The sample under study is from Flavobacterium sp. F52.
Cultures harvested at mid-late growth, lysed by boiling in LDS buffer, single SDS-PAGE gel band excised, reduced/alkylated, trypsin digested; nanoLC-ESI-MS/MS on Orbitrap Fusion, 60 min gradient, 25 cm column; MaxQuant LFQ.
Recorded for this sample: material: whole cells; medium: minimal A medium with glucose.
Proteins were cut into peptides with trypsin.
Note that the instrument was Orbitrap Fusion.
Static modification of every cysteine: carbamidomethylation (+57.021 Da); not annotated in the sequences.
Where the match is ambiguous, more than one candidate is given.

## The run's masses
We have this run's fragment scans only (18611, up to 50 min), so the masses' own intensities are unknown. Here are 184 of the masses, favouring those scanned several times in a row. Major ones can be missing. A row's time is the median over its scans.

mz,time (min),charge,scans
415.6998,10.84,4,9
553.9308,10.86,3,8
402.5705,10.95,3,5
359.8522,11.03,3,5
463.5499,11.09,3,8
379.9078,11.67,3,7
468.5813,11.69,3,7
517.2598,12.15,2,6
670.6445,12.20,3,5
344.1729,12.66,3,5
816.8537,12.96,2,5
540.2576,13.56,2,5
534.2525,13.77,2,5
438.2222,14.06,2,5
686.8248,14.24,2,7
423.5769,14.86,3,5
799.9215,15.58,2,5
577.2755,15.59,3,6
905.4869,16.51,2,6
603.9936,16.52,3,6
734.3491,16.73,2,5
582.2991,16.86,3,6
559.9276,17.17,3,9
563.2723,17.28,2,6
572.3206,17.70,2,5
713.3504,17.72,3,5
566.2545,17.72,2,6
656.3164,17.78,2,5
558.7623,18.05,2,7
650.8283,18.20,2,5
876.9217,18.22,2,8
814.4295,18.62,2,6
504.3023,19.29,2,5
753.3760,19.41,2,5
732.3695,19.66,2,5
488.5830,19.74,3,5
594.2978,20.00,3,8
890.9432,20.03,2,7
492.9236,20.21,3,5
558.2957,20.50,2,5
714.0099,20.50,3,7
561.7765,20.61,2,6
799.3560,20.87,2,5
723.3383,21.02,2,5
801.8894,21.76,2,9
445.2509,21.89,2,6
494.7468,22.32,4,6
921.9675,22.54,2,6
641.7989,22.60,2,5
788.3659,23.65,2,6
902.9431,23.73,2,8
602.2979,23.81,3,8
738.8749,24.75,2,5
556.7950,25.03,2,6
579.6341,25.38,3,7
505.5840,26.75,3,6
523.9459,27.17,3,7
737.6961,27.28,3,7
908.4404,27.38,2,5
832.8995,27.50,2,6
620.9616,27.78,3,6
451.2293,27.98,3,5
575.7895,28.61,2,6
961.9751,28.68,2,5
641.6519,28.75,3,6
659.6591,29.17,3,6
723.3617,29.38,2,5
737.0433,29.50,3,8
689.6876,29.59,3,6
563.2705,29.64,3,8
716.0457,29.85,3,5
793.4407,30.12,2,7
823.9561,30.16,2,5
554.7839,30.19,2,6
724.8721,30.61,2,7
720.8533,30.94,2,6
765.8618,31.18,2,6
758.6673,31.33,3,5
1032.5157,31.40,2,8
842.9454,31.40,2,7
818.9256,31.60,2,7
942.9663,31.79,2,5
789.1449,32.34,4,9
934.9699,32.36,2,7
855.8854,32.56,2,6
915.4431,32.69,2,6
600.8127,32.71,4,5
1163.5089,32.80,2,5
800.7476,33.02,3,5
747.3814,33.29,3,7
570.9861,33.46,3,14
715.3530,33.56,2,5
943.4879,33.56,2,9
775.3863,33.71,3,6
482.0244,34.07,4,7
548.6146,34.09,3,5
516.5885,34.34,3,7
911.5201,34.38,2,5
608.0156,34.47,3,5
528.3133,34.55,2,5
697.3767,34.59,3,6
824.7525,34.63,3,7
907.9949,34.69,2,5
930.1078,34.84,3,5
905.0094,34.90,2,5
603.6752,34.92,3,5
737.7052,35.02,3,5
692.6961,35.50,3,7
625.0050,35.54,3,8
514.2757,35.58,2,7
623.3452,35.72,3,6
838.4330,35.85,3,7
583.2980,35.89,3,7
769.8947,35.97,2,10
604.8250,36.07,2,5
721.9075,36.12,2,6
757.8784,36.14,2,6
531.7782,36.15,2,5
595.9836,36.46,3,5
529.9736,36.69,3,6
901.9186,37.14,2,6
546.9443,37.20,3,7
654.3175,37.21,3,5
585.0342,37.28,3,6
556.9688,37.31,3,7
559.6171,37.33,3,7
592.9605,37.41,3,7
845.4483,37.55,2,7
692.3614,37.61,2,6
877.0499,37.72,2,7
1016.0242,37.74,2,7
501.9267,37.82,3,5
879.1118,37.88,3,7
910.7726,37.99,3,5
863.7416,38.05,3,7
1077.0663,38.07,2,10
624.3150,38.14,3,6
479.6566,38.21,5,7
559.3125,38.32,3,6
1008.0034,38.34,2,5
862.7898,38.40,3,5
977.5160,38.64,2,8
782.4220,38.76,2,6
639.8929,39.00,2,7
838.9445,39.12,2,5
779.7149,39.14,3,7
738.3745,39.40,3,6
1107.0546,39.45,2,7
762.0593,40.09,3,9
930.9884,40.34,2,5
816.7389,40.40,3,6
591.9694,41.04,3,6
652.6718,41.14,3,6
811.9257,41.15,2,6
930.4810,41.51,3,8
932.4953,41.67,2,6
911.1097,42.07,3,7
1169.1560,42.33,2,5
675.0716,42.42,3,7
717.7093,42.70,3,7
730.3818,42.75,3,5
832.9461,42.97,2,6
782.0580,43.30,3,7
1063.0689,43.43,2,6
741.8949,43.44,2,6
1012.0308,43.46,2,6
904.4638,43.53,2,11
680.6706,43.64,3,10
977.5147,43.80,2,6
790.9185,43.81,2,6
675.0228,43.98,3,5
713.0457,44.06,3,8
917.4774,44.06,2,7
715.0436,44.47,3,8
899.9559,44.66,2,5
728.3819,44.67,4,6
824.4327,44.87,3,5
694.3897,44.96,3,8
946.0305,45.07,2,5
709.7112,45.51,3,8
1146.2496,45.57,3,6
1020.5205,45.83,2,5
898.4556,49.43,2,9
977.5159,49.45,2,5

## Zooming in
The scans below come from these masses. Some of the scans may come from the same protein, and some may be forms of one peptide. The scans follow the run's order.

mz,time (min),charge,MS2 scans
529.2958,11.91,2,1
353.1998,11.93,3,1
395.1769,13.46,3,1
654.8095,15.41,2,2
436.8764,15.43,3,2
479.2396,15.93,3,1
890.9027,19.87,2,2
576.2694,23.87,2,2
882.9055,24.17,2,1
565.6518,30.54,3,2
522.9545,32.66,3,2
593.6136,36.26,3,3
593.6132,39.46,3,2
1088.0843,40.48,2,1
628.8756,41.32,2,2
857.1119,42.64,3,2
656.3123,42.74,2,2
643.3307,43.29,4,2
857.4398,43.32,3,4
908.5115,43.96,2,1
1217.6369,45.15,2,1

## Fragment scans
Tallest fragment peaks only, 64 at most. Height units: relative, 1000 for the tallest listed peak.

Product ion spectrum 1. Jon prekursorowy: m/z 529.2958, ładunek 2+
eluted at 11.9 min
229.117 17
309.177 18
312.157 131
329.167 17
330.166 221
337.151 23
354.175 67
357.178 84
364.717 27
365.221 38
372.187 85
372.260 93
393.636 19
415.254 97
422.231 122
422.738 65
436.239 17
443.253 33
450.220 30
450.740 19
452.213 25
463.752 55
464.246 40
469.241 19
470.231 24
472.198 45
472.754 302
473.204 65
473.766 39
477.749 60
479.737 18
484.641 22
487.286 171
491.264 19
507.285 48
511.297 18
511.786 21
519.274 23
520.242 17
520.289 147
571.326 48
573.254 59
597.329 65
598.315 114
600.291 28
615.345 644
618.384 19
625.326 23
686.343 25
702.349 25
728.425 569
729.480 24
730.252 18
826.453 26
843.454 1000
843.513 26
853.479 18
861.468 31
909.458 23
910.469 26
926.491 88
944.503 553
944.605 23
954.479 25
Best candidate: LTDIQDKPK
Posterior probability: 0.99
Lower-ranked matches: nothing close
Protein: Putative ATPase (NU08_1500, A0A444W0E2, Flavobacterium anhuiense)
What each peak is:
internal-DI 229.117
b3-H2O 312.157
b3 330.166
internal-DIQ 357.178
y6++ 364.717
internal-QDK 372.187
y3 372.260
a4 415.254
y7++ 422.231
b4 443.253
y8-H2O++ 463.752
y8-NH3++ 464.246
internal-QDKP 469.241
y8++ 472.754
y4 487.286
precursor-H2O++ 520.289
y5-H2O 597.329
y5-NH3 598.315
y5 615.345
y6 728.425
y7 843.454
y8-H2O 926.491
y8 944.503

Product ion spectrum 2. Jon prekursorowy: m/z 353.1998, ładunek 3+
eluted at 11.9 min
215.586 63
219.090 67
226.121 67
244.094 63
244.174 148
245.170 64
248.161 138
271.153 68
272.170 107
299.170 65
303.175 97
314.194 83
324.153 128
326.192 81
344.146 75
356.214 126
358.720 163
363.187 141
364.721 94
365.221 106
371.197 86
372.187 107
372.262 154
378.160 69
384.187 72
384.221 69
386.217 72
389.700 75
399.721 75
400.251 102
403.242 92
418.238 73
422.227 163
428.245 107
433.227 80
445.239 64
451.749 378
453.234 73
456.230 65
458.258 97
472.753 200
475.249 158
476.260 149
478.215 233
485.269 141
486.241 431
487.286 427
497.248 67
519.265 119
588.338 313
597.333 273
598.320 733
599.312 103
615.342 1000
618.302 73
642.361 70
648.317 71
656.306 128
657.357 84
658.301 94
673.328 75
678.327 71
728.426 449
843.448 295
Same neutral mass as scan 1, in a different charge state and at about the same time. The peaks in common include scan 1's y3, y4, y5, y6, y6++, y7, y7++ and y8++.
Best candidate: LTDIQDKPK
Posterior probability: 0.99
Lower-ranked matches: nothing close
Protein: Putative ATPase (NU08_1500, A0A444W0E2, Flavobacterium anhuiense)
What each peak is:
y5-H2O++ 299.170
y6++ 364.721
internal-QDK 372.187
y3 372.262
y7++ 422.227
y8++ 472.753
internal-IQDK 485.269
y4 487.286
y5-H2O 597.333
y5-NH3 598.320
y5 615.342
y6 728.426
y7 843.448

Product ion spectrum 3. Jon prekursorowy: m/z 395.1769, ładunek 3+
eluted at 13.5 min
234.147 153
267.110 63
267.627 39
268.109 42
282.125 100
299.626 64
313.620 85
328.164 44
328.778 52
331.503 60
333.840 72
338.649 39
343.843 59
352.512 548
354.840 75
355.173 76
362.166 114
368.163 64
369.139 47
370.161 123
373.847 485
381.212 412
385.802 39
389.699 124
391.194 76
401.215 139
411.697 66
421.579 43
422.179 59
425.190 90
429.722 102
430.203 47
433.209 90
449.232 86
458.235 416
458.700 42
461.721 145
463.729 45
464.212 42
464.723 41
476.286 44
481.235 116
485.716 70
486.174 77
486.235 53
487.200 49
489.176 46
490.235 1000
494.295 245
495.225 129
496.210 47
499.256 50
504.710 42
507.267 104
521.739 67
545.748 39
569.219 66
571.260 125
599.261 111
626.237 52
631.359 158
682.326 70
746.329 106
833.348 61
Best candidate: GM[+15.9949]GGSM[+15.9949]HIFSK
Posterior probability: 0.99
Lower-ranked matches: nothing close
Protein: Pyruvate dehydrogenase E1 component subunit alpha (acoA, A0AAC9D001, Flavobacterium anhuiense)
What each peak is:
y2 234.147
precursor-CH4SO+++ 373.847
y3 381.212
y6++ 389.699
y7-CH4SO++ 401.215
y8-CH4SO++ 429.722
y7++ 433.209
y9-CH4SO++ 458.235
y8++ 461.721
y4-H2O 476.286
y9-H2O++ 481.235
b6-CH4SO 489.176
y9++ 490.235
y4 494.295
b7-CH4SO 626.237
y5 631.359

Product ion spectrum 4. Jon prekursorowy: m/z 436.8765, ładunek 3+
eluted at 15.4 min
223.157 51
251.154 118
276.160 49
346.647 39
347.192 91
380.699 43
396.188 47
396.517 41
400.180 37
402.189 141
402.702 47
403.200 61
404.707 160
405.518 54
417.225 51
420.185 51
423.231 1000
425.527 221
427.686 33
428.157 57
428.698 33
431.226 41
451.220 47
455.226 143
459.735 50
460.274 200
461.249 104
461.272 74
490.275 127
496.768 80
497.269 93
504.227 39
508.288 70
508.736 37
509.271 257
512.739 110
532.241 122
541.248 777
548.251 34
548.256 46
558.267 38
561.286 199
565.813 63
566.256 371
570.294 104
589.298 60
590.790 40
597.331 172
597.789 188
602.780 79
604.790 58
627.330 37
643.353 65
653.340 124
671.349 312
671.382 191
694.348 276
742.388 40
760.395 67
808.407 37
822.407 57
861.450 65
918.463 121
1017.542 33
Best candidate: NLGDSQKEFDR
Posterior probability: 0.99
Lower-ranked matches: nothing close
What each peak is:
b4 400.180
y6-H2O++ 402.702
y6-NH3++ 403.200
y3-NH3 420.185
y7++ 455.226
y8-NH3++ 504.227
y8++ 512.739
y9-H2O++ 532.241
y9++ 541.248
y4-H2O 548.251
y4 566.256
y10++ 597.789
y5 694.348
y6 822.407

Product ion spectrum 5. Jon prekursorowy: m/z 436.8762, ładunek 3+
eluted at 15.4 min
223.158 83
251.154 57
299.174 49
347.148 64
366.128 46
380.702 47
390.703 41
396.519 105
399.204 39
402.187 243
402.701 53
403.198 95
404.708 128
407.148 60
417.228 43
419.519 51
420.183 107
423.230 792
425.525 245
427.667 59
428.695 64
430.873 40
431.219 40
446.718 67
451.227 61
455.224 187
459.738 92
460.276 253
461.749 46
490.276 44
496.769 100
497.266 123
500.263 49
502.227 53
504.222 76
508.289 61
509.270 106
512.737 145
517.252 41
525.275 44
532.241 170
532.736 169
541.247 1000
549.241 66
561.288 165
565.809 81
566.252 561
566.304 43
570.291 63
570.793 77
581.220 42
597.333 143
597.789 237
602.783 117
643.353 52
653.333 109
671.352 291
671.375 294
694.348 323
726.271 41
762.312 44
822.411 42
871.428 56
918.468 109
Same precursor as scan 4 and at about the same time. Shared peaks include that scan's y4, y5, y6, y7++, y8++, y9++ and y10++.
Best candidate: NLGDSQKEFDR
Posterior probability: 0.99
Lower-ranked matches: nothing close
What each peak is:
y6-H2O++ 402.701
y6-NH3++ 403.198
y3-NH3 420.183
precursor-H2O+++ 430.873
y7++ 455.224
y8-NH3++ 504.222
y8++ 512.737
y9-H2O++ 532.241
y9-NH3++ 532.736
y9++ 541.247
y4 566.252
y10++ 597.789
y5 694.348
y6 822.411

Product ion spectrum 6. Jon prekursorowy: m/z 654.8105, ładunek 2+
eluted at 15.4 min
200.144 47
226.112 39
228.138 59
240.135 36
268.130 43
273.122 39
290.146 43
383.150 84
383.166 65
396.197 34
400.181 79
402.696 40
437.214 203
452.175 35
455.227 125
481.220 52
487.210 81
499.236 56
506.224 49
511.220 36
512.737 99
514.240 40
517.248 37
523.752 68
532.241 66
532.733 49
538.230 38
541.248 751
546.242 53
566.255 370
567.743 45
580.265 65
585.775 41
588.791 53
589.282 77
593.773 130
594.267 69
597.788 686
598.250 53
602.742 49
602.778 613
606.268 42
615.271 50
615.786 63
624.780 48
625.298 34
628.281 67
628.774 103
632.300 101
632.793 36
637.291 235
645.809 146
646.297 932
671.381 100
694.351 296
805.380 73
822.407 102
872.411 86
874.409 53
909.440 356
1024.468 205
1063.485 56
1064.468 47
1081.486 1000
Same neutral mass as scan 5, at another charge and at about the same time. The peaks in common include that scan's y4, y5, y6, y7++, y8++, y9++ and y10++.
Best candidate: NLGDSQKEFDR
Posterior probability: 0.99
Lower-ranked matches: nothing close
What each peak is:
b3-NH3 268.130
y2-NH3 273.122
y2 290.146
b4 400.181
y3 437.214
y7++ 455.227
b5 487.210
y8++ 512.737
y9-H2O++ 532.241
y9-NH3++ 532.733
y9++ 541.248
y4 566.255
y10-NH3++ 589.282
y10++ 597.788
b6-NH3 598.250
b6 615.271
precursor-H2O++ 645.809
precursor-NH3++ 646.297
y5 694.351
y6-NH3 805.380
y6 822.407
b8 872.411
y7 909.440
y8 1024.468
y9-H2O 1063.485
y9-NH3 1064.468
y9 1081.486

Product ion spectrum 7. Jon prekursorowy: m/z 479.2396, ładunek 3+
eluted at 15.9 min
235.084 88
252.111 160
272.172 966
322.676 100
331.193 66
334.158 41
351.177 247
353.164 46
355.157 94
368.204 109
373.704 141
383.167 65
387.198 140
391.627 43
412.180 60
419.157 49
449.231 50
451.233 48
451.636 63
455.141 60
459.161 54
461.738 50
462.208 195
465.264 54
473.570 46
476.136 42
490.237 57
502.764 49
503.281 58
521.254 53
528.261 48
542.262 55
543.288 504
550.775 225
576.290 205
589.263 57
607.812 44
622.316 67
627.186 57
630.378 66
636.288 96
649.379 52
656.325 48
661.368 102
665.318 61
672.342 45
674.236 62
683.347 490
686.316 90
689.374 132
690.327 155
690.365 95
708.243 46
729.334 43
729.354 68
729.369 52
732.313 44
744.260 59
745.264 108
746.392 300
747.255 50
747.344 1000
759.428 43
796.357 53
Best candidate: NHVQPIGM[+15.9949]GVDPR
Posterior probability: 0.99
Lower-ranked matches: nothing close
Protein: Pyruvate dehydrogenase E1 component subunit alpha (acoA, A0AAC9D001, Flavobacterium anhuiense)
What each peak is:
b2-NH3 235.084
b2 252.111
y2 272.172
b3 351.177
b7++ 373.704
y3 387.198
internal-M[+15.9949]GVD 419.157
b4-NH3 462.208
precursor-NH3+++ 473.570
y5 543.288
b5 576.290
b6-NH3 672.342
y7-CH4SO 683.347
b6 689.374
y6 690.327
y7-H2O 729.334
b7-NH3 729.369
b7 746.392
y7 747.344

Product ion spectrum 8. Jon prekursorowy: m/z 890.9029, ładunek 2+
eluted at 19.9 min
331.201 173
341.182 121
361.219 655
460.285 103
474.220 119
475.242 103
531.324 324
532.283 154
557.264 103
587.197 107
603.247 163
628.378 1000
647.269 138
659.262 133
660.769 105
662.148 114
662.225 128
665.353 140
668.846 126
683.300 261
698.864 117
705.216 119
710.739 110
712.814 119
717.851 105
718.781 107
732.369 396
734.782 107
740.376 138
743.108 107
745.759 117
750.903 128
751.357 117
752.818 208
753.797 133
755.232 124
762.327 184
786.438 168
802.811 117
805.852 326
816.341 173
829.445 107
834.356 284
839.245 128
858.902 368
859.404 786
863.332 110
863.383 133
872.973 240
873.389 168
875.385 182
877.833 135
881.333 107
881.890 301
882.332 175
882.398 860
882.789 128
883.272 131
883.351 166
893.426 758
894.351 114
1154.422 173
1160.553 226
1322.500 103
Best candidate: LGSTDM[+15.9949]GSDDGTPAVSVR
Posterior probability: 0.99
Lower-ranked matches: nothing close
Protein: DNA topoisomerase (ATP-hydrolyzing) (gyrB_1, A0AAC9CWJ5, Flavobacterium anhuiense)
What each peak is:
b4-H2O 341.182
y3 361.219
y4 460.285
b5 474.220
y5 531.324
b6-H2O 603.247
y6 628.378
y15++ 762.327
y8 786.438
y16++ 805.852
b9-CH4SO 816.341
y17++ 834.356
precursor-CH4SO++ 858.902
precursor-H2O++ 881.890
precursor-NH3++ 882.398
y12 1160.553

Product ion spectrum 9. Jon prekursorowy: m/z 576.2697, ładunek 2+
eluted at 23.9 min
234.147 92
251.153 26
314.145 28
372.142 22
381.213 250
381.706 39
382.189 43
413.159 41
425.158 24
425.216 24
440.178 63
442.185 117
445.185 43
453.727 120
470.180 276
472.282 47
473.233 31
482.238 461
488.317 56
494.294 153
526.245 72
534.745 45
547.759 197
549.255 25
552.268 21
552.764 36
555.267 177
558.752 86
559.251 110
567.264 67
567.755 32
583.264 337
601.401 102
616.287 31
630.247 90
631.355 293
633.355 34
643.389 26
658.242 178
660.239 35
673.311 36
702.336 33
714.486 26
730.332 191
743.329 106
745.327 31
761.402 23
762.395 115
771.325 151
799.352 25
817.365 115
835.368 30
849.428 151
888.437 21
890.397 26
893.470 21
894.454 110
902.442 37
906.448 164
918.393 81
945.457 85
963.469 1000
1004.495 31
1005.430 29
Compared with scan 3, this peptide measures about 31.98 Da lighter. The peaks in common include that scan's y2, y3, y4 and y5.
Best candidate: GMGGSMHIFSK
Posterior probability: 0.99
Lower-ranked matches: nothing close
Protein: Pyruvate dehydrogenase E1 component subunit alpha (acoA, A0AAC9D001, Flavobacterium anhuiense)
What each peak is:
y2 234.147
y3 381.213
internal-MHI 382.189
internal-GSMH 413.159
y7++ 425.216
y8++ 453.727
y9-H2O++ 473.233
y9++ 482.238
y4 494.294
y10++ 547.759
precursor-H2O++ 567.264
precursor-NH3++ 567.755
a7 630.247
y5 631.355
b7 658.242
a8 743.329
y6 762.395
b8 771.325
y7 849.428
y8-H2O 888.437
a9 890.397
y8 906.448
b9 918.393
y9-H2O 945.457
y9 963.469
b10 1005.430

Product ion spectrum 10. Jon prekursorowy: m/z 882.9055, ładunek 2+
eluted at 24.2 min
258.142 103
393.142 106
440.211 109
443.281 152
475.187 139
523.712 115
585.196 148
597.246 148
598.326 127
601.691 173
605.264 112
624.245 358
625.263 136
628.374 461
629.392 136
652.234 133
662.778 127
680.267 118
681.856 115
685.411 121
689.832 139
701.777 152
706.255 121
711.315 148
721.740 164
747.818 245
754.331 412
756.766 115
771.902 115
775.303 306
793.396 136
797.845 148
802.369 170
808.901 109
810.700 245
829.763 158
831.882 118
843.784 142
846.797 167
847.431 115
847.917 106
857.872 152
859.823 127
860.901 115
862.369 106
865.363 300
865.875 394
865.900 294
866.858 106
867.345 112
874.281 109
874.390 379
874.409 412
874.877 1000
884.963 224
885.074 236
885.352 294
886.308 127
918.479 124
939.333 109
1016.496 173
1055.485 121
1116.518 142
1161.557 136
Against scan 8, the neutral mass is about 15.99 Da lighter. The peaks in common include that scan's y6. Shifted by that mass, divided by the ion's charge: scan 8's y15++ to 754.331, y16++ to 797.845.
Best candidate: LGSTDMGSDDGTPAVSVR
Posterior probability: 0.90
Lower-ranked matches: nothing close
Protein: DNA topoisomerase (ATP-hydrolyzing) (gyrB_1, A0AAC9CWJ5, Flavobacterium anhuiense)
What each peak is:
b3 258.142
b6 605.264
y6 628.374
y15++ 754.331
y16++ 797.845
precursor-NH3++ 874.390
y10 1016.496

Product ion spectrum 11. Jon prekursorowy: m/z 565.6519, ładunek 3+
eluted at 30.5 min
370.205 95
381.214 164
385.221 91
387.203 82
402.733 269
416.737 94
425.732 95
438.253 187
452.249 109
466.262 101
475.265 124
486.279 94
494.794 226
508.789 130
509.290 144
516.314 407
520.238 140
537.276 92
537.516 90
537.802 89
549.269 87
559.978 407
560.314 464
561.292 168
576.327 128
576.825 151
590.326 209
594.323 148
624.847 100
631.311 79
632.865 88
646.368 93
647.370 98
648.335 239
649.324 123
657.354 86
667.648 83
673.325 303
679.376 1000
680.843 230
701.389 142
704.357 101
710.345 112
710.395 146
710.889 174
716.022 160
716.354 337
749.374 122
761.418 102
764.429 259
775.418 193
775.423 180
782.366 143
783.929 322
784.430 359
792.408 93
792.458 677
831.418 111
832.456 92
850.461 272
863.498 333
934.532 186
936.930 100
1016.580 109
Best candidate: KFEDKLAALYIQQK
Posterior probability: 0.99
Lower-ranked matches: nothing close
Protein: Pyruvate dehydrogenase E1 component subunit alpha (acoA, A0AAC9D001, Flavobacterium anhuiense)
What each peak is:
b6++ 381.214
y3-H2O 385.221
b3-H2O 387.203
b8++ 452.249
b9++ 508.789
b9++ isotope 509.290
y4 516.314
b4 520.238
precursor-NH3+++ 559.978
precursor-NH3+++ isotope 560.314
b10++ 590.326
b5-NH3 631.311
b5 648.335
y5 679.376
y12-H2O++ 701.389
y12++ 710.395
b12++ 710.889
b6 761.418
y13-NH3++ 775.418
y13++ 783.929
y13++ isotope 784.430
y6 792.458
b7 832.456
y7 863.498
y8 934.532
b9 1016.580

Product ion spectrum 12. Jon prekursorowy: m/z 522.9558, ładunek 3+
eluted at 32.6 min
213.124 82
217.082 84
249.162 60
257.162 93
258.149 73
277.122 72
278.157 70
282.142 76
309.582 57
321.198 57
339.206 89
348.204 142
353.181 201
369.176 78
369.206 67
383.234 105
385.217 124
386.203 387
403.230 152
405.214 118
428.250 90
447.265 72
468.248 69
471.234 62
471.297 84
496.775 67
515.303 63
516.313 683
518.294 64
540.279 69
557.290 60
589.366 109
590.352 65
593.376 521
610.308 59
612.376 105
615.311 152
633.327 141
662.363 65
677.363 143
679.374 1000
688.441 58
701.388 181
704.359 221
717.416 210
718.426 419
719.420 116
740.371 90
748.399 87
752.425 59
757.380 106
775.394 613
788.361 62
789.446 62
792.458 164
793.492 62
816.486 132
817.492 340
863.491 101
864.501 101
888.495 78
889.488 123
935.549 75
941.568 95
Relative to scan 11, the neutral mass is about 128.09 Da lighter. Recurring here: scan 11's y4, y5, y6 and y7. Moved by the same mass: scan 11's b6 to 633.327 (b5 here), b7 to 704.359 (b6 here), b9 to 888.495 (b8 here).
Best candidate: FEDKLAALYIQQK
Posterior probability: 0.99
Lower-ranked matches: nothing close
Protein: Pyruvate dehydrogenase E1 component subunit alpha (acoA, A0AAC9D001, Flavobacterium anhuiense)
What each peak is:
y2-H2O 257.162
y2-NH3 258.149
b2 277.122
y3-H2O 385.217
y3-NH3 386.203
y3 403.230
internal-YIQ 405.214
internal-DKLA 428.250
y4 516.313
internal-LYIQ 518.294
b5-H2O 615.311
b5 633.327
y5 679.374
y12-H2O++ 701.388
b6 704.359
b7-H2O 757.380
b7 775.394
y6 792.458
y7 863.491
y7 isotope 864.501
b8 888.495

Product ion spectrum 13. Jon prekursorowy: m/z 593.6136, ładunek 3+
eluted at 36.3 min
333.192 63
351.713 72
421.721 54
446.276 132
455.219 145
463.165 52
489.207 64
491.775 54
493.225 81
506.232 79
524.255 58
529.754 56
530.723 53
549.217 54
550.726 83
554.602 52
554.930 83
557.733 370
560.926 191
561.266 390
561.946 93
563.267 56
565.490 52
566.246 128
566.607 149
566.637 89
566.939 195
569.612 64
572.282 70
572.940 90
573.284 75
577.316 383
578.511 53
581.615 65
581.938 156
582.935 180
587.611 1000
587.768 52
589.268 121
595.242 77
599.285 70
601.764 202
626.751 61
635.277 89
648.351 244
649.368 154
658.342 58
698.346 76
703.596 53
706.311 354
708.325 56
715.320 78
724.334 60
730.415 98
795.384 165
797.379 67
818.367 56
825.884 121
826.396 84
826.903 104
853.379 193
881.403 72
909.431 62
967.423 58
Best candidate: QGSLHEAFNM[+15.9949]AMLWK
Posterior probability: 0.99
Lower-ranked matches: nothing close
Protein: Pyruvate dehydrogenase E1 component subunit alpha (acoA, A0AAC9D001, Flavobacterium anhuiense)
What each peak is:
y2 333.192
y3 446.276
y7++ 455.219
b5-NH3 506.232
b10-NH3++ 557.733
b10++ 566.246
precursor-CH4SO+++ 572.282
y4 577.316
precursor-H2O+++ 587.611
b11++ 601.764
b6-NH3 635.277
y5 648.351
b7-NH3 706.311
b13-NH3++ 715.320
y6 795.384
y13++ 797.379
y14++ 825.884
b8-NH3 853.379
y7 909.431
b9-NH3 967.423

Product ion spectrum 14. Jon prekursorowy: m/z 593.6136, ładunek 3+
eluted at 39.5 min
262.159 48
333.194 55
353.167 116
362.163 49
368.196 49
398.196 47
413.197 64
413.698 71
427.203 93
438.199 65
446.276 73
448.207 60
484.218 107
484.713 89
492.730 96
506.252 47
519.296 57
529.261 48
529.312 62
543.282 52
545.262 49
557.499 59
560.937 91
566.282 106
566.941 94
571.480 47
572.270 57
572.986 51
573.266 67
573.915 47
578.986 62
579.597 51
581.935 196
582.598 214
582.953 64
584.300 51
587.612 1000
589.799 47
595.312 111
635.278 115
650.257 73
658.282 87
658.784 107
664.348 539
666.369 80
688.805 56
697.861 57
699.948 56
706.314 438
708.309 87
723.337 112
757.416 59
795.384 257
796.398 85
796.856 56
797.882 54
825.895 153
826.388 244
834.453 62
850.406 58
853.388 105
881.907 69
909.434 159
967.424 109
The same precursor as scan 13, but 3 min later. A modification may sit on another residue here, which would move the fragments between the two sites. Shared peaks include that scan's y2, y3, y6, y7 and y14++.
Best candidate: QGSLHEAFNMAM[+15.9949]LWK
Posterior probability: 0.98
Lower-ranked matches: nothing close
Protein: Pyruvate dehydrogenase E1 component subunit alpha (acoA, A0AAC9D001, Flavobacterium anhuiense)
What each peak is:
y2 333.194
b7-H2O++ 353.167
b4-H2O 368.196
y6++ 398.196
b8-NH3++ 427.203
y3 446.276
b9-NH3++ 484.218
b9++ 492.730
y4-CH4SO 529.312
precursor-H2O+++ 587.612
b6-NH3 635.278
b12-H2O++ 658.282
b12-NH3++ 658.784
y5 664.348
y11-NH3++ 688.805
b7-NH3 706.314
b7 723.337
y6 795.384
y14++ 825.895
b8-NH3 853.388
y7 909.434
b9-NH3 967.424

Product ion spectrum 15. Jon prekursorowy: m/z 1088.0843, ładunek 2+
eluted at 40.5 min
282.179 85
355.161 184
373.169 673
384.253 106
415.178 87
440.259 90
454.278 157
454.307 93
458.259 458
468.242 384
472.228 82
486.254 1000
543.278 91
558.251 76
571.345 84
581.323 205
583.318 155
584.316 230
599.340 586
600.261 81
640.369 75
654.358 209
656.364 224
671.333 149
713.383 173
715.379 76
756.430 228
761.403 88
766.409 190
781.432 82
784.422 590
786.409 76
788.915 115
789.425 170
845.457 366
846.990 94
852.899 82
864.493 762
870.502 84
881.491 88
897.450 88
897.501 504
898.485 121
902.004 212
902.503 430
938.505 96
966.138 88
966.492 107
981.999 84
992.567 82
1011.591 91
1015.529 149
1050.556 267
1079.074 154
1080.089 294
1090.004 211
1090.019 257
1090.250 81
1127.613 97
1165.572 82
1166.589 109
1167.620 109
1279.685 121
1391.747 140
Best candidate: GDSIILGGAILDGEPIAEAHVK
Posterior probability: 0.99
Lower-ranked matches: nothing close
Protein: Putative ATPase (NU08_1500, A0A444W0E2, Flavobacterium anhuiense)
What each peak is:
internal-PIA 282.179
b4-H2O 355.161
b4 373.169
y4 454.278
a5 458.259
b5-H2O 468.242
b5 486.254
a6 571.345
b6-H2O 581.323
y5 583.318
b6 599.340
y6 654.358
b7 656.364
b8 713.383
b9-H2O 766.409
b9 784.422
y16++ 788.915
y17++ 845.457
y8 864.493
b10 897.501
y18++ 902.004
y18++ isotope 902.503
b11-H2O 992.567
y10 1050.556
precursor-H2O++ 1079.074
y11 1165.572
y13 1391.747

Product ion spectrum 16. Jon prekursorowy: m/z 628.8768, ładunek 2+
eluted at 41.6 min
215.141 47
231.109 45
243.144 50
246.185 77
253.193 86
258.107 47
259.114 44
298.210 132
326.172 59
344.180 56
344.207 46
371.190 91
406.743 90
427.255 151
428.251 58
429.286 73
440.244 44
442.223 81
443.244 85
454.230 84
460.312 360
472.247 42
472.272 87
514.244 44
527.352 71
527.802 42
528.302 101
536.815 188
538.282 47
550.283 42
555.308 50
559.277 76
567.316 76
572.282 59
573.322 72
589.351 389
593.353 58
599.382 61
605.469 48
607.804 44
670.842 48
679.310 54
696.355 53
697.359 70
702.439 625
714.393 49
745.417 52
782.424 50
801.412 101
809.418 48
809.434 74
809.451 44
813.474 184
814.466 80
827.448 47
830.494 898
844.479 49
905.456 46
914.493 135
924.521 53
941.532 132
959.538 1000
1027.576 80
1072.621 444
Best candidate: ALLEQIETIVK
Posterior probability: 0.99
Lower-ranked matches: nothing close
Protein: Putative ATPase (NU08_1500, A0A444W0E2, Flavobacterium anhuiense)
What each peak is:
y2 246.185
internal-EQ 258.107
b3 298.210
internal-IET-H2O 326.172
internal-IET 344.180
internal-LEQ 371.190
y7-H2O++ 406.743
b4 427.255
y4 460.312
y9-H2O++ 527.802
y9-NH3++ 528.302
y9++ 536.815
b5-NH3 538.282
b5 555.308
y5 589.351
y10++ 593.353
y6 702.439
y7-NH3 813.474
y7 830.494
y8-H2O 941.532
y8 959.538
y9 1072.621

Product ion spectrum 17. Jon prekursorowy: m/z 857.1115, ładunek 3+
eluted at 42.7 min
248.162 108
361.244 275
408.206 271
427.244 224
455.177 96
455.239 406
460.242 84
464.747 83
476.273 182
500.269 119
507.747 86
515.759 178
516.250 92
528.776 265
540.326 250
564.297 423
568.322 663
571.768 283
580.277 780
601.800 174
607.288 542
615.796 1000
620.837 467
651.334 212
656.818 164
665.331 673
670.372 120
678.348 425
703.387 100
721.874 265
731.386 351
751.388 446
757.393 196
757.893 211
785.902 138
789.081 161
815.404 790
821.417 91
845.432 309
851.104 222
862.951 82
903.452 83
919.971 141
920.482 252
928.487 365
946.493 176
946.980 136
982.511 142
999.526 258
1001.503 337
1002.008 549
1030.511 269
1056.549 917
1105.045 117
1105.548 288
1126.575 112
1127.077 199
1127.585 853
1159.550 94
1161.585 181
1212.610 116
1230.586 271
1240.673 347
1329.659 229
Best candidate: GFLHLYNGQEAVLAGALHAMDLTK
Posterior probability: 0.99
Lower-ranked matches: nothing close
Protein: Pyruvate dehydrogenase E1 component subunit alpha (acoA, A0AAC9D001, Flavobacterium anhuiense)
What each peak is:
y2 248.162
y3 361.244
y7++ 408.206
a4 427.244
b4 455.239
y8++ 464.747
y4 476.273
y9++ 500.269
b9++ 515.759
y10++ 528.776
a5 540.326
y11++ 564.297
b5 568.322
b10-NH3++ 571.768
b10++ 580.277
b11-NH3++ 607.288
b11++ 615.796
y12++ 620.837
b12-NH3++ 656.818
b12++ 665.331
y13++ 670.372
y6 678.348
a6 703.387
b13++ 721.874
b6 731.386
y21+++ 751.388
b14++ 757.393
b14++ isotope 757.893
b15++ 785.902
y22+++ 789.081
y7 815.404
b16++ 821.417
b7 845.432
precursor-H2O+++ 851.104
y17++ 862.951
y18++ 919.971
y8 928.487
b18++ 946.493
y9 999.526
y19++ 1001.503
y19++ isotope 1002.008
b9 1030.511
y10 1056.549
b21++ 1105.045
b21++ isotope 1105.548
y21++ 1126.575
y21++ isotope 1127.077
y11 1127.585
b10 1159.550
b22++ 1161.585
b11 1230.586
y12 1240.673
b12 1329.659

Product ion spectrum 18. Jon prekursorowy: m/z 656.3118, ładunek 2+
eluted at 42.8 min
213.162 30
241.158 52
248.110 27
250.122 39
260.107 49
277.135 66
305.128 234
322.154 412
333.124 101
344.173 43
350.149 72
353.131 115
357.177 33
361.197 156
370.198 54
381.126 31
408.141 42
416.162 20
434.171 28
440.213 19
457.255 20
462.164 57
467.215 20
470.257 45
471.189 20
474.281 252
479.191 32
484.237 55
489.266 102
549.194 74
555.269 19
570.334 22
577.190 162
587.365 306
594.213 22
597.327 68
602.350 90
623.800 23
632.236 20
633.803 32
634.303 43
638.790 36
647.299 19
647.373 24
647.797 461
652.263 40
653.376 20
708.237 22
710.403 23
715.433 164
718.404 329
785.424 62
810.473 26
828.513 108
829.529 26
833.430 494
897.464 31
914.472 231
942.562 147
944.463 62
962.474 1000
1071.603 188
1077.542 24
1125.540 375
Best candidate: WYEDMLLWR
Posterior probability: 0.99
Lower-ranked matches: nothing close
Protein: Pyruvate dehydrogenase E1 component subunit alpha (acoA, A0AAC9D001, Flavobacterium anhuiense)
What each peak is:
a2 322.154
y2-NH3 344.173
b2 350.149
y2 361.197
internal-YED 408.141
y3-NH3 457.255
y3 474.281
b3 479.191
y4-NH3 570.334
y4 587.365
b4 594.213
precursor-NH3++ 647.797
y5 718.404
y6 833.430
y7-H2O 944.463
y7 962.474
y8 1125.540

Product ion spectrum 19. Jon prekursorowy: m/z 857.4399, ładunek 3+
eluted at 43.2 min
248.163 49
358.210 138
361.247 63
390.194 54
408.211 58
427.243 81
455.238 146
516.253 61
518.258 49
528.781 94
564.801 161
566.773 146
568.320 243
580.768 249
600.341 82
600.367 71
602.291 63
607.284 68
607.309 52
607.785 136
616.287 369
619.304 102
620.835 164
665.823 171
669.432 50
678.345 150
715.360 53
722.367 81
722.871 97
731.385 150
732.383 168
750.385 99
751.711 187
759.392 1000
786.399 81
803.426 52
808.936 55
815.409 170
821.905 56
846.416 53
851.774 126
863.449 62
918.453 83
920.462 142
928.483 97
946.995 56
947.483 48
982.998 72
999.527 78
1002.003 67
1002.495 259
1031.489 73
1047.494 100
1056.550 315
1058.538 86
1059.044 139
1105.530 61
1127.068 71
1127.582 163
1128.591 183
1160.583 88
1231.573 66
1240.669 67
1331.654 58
Relative to scan 17, the neutral mass is about 0.99 Da heavier. The peaks in common include scan 17's y7++, y8, y9, y10, y10++, y11, y12 and y12++. Moved by the same mass, divided by the ion's charge: scan 17's b7 to 846.416, b9 to 1031.489, b9++ to 516.253, b10++ to 580.768, b11 to 1231.573.
Best candidate: GFLHLYN[+0.9840]GQEAVLAGALHAMDLTK
Posterior probability: 0.95
Lower-ranked matches: nothing close
Protein: Pyruvate dehydrogenase E1 component subunit alpha (acoA, A0AAC9D001, Flavobacterium anhuiense)
What each peak is:
y2 248.163
y3 361.247
y7++ 408.211
a4 427.243
b4 455.238
b9++ 516.253
y10++ 528.781
b5 568.320
b10++ 580.768
b11-H2O++ 607.284
y5 607.309
b11-NH3++ 607.785
b11++ 616.287
y12++ 620.835
b12++ 665.823
y6 678.345
b13++ 722.367
b13++ isotope 722.871
b6 731.385
y21+++ 751.711
b15++ 786.399
y7 815.409
b16++ 821.905
b7 846.416
precursor-NH3+++ 851.774
y18++ 920.462
y8 928.483
b18++ 946.995
y9 999.527
y19++ 1002.003
b9 1031.489
y10 1056.550
y20++ 1058.538
y20++ isotope 1059.044
b21++ 1105.530
y21++ 1127.068
y11 1127.582
y11 isotope 1128.591
b11 1231.573
y12 1240.669

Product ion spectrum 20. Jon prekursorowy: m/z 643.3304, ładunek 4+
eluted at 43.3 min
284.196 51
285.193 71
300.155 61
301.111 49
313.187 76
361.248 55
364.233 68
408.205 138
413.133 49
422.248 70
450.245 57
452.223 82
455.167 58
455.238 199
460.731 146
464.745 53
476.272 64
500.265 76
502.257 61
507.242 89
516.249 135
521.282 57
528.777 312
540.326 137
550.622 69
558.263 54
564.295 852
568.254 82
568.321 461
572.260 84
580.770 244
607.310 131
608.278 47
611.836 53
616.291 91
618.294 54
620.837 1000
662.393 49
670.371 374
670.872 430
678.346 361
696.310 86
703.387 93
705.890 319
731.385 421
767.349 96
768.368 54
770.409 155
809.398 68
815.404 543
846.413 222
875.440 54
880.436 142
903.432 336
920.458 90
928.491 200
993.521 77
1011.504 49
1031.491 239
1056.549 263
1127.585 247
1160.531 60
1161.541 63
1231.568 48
The same neutral mass as scan 19, at another charge and at about the same time. The peaks in common include scan 19's y7, y7++, y8, y10, y10++, y11, y12++ and y18++.
Best candidate: GFLHLYN[+0.9840]GQEAVLAGALHAMDLTK
Posterior probability: 0.99
Lower-ranked matches: nothing close
Protein: Pyruvate dehydrogenase E1 component subunit alpha (acoA, A0AAC9D001, Flavobacterium anhuiense)
What each peak is:
internal-AVL 284.196
internal-EAV 300.155
internal-N[+0.9840]GQ 301.111
internal-LAGA 313.187
y3 361.248
internal-LHL 364.233
y7++ 408.205
b8++ 452.223
internal-HAMD 455.167
b4 455.238
y8++ 464.745
y4 476.272
y9++ 500.265
b9-H2O++ 507.242
b9++ 516.249
y10++ 528.777
a5 540.326
y11++ 564.295
b5 568.321
b10-NH3++ 572.260
b10++ 580.770
y5 607.310
y12-H2O++ 611.836
b11++ 616.291
y12++ 620.837
y13++ 670.371
y13++ isotope 670.872
y6 678.346
a6 703.387
y14++ 705.890
b6 731.385
y15++ 770.409
y7 815.404
b7 846.413
a8 875.440
b8 903.432
y18++ 920.458
y8 928.491
b9 1031.491
y10 1056.549
y11 1127.585
b10 1160.531
b10 isotope 1161.541
b11 1231.568

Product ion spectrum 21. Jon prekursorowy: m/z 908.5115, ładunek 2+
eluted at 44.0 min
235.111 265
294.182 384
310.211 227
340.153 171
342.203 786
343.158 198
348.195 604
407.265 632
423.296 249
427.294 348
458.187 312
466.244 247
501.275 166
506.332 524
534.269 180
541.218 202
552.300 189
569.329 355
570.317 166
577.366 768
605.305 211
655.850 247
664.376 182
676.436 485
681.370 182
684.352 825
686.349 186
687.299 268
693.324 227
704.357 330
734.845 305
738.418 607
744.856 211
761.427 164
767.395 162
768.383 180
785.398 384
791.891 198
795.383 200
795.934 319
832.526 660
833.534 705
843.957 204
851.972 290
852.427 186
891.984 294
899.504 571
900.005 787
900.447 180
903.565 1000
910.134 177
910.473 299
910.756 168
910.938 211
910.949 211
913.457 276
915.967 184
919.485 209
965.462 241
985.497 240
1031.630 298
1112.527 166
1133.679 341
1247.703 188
Best candidate: ILDLNDTQAGVVAVIFK
Posterior probability: 0.99
Lower-ranked matches: nothing close
Protein: Putative ATPase (NU08_1500, A0A444W0E2, Flavobacterium anhuiense)
What each peak is:
y2 294.182
b3 342.203
internal-DLN 343.158
y3 407.265
internal-DLND 458.187
y4 506.332
b5-NH3 552.300
b5 569.329
y5 577.366
y6 676.436
y13++ 681.370
b6 684.352
b7-H2O 767.395
b7-NH3 768.383
b7 785.398
y8 832.526
y8 isotope 833.534
y16++ 851.972
precursor-H2O++ 899.504
precursor-NH3++ 900.005
y9 903.565
b8 913.457
y10 1031.630
y12 1247.703

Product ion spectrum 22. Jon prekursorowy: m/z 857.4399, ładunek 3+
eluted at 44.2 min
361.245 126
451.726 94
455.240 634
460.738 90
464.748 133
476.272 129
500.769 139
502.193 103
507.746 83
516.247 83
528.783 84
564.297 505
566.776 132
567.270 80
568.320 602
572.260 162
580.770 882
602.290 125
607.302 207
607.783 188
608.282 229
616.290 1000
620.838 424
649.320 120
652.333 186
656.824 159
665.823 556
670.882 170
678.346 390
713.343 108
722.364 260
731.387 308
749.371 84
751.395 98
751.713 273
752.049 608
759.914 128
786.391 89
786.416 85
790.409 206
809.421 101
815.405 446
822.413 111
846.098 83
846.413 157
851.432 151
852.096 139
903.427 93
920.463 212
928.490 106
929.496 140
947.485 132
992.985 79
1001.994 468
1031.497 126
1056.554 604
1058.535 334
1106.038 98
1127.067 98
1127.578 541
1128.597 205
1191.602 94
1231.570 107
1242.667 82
Same precursor as scan 19. Recurring here: scan 19's y10++, y11, y12++, y18++, y19++, y20++, y21++ and y21+++.
Best candidate: GFLHLYN[+0.9840]GQEAVLAGALHAMDLTK
Posterior probability: 0.99
Lower-ranked matches: nothing close
Protein: Pyruvate dehydrogenase E1 component subunit alpha (acoA, A0AAC9D001, Flavobacterium anhuiense)
What each peak is:
y3 361.245
b4 455.240
y8++ 464.748
y4 476.272
b9++ 516.247
y10++ 528.783
y11++ 564.297
b5 568.320
b10-NH3++ 572.260
b10++ 580.770
y5 607.302
b11-NH3++ 607.783
b11-NH3++ isotope 608.282
b11++ 616.290
y12++ 620.838
b12-H2O++ 656.824
b12++ 665.823
y6 678.346
b13++ 722.364
b6 731.387
b14-NH3++ 749.371
y21+++ 751.713
y21+++ isotope 752.049
b15++ 786.391
y7 815.405
b7 846.413
precursor-H2O+++ 851.432
b8 903.427
y18++ 920.463
y8 928.490
y19-H2O++ 992.985
y19++ 1001.994
b9 1031.497
y10 1056.554
y20++ 1058.535
y21++ 1127.067
y11 1127.578
b11 1231.570

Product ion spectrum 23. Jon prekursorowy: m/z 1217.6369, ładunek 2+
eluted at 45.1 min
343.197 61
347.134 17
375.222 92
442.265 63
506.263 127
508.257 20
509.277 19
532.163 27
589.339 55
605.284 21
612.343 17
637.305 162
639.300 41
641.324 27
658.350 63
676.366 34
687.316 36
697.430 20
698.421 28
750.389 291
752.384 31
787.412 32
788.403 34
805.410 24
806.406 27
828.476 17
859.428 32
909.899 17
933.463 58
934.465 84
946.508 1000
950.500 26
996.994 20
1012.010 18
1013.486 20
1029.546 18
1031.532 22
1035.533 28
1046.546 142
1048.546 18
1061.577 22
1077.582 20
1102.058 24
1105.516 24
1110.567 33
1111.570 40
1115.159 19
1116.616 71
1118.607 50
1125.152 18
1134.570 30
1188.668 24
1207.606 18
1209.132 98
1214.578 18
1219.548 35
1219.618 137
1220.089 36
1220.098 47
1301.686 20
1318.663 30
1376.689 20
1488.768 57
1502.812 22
Best candidate: TIQVFSEQLSNAGIPVLMMDIK
Posterior probability: 0.99
Lower-ranked matches: nothing close
Protein: Putative ATPase (NU08_1500, A0A444W0E2, Flavobacterium anhuiense)
What each peak is:
b3 343.197
y3 375.222
b4 442.265
y4 506.263
b5 589.339
y5 637.305
b6-H2O 658.350
b6 676.366
internal-PVLMMD 687.316
y6 750.389
b7 805.410
b8 933.463
y8 946.508
y18++ 996.994
b9 1046.546
y20-NH3++ 1102.058
y20++ 1110.567
y10 1116.616
precursor-NH3++ 1209.132
y12 1301.686
b12 1318.663
b14 1488.768

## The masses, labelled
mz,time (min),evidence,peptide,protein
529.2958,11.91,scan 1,LTDIQDKPK,Putative ATPase (A0A444W0E2)
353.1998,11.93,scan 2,LTDIQDKPK,Putative ATPase (A0A444W0E2)
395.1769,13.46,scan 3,GM[+15.9949]GGSM[+15.9949]HIFSK,acoA
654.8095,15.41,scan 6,NLGDSQKEFDR,-
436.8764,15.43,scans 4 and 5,NLGDSQKEFDR,-
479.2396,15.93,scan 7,NHVQPIGM[+15.9949]GVDPR,acoA
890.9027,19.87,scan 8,LGSTDM[+15.9949]GSDDGTPAVSVR,DNA topoisomerase (ATP-hydrolyzing) (A0AAC9CWJ5)
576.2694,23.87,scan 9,GMGGSMHIFSK,acoA
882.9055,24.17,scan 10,LGSTDMGSDDGTPAVSVR,DNA topoisomerase (ATP-hydrolyzing) (A0AAC9CWJ5)
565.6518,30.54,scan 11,KFEDKLAALYIQQK,acoA
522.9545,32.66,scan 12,FEDKLAALYIQQK,acoA
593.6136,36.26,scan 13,QGSLHEAFNM[+15.9949]AMLWK,acoA
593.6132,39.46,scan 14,QGSLHEAFNMAM[+15.9949]LWK,acoA
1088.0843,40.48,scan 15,GDSIILGGAILDGEPIAEAHVK,Putative ATPase (A0A444W0E2)
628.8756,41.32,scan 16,ALLEQIETIVK,Putative ATPase (A0A444W0E2)
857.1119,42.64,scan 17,GFLHLYNGQEAVLAGALHAMDLTK,acoA
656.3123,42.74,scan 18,WYEDMLLWR,acoA
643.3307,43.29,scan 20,GFLHLYN[+0.9840]GQEAVLAGALHAMDLTK,acoA
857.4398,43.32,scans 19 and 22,GFLHLYN[+0.9840]GQEAVLAGALHAMDLTK,acoA
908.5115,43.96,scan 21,ILDLNDTQAGVVAVIFK,Putative ATPase (A0A444W0E2)
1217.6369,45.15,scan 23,TIQVFSEQLSNAGIPVLMMDIK,Putative ATPase (A0A444W0E2)

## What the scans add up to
- Scans 1, 2, 15, 16, 21 and 23: 5 peptides of Putative ATPase (NU08_1500, A0A444W0E2, Flavobacterium anhuiense). These scans cover residues 19-40, 63-84, 146-162, 249-257 and 302-312 of its 505 residues.
- Scans 3, 7, 9, 11, 12, 13, 14, 17, 18, 19, 20 and 22: 7 peptides of Pyruvate dehydrogenase E1 component subunit alpha (acoA, A0AAC9D001, Flavobacterium anhuiense). These scans cover residues 12-34, 37-60, 69-81, 97-107 and 152-166 of its 332 residues.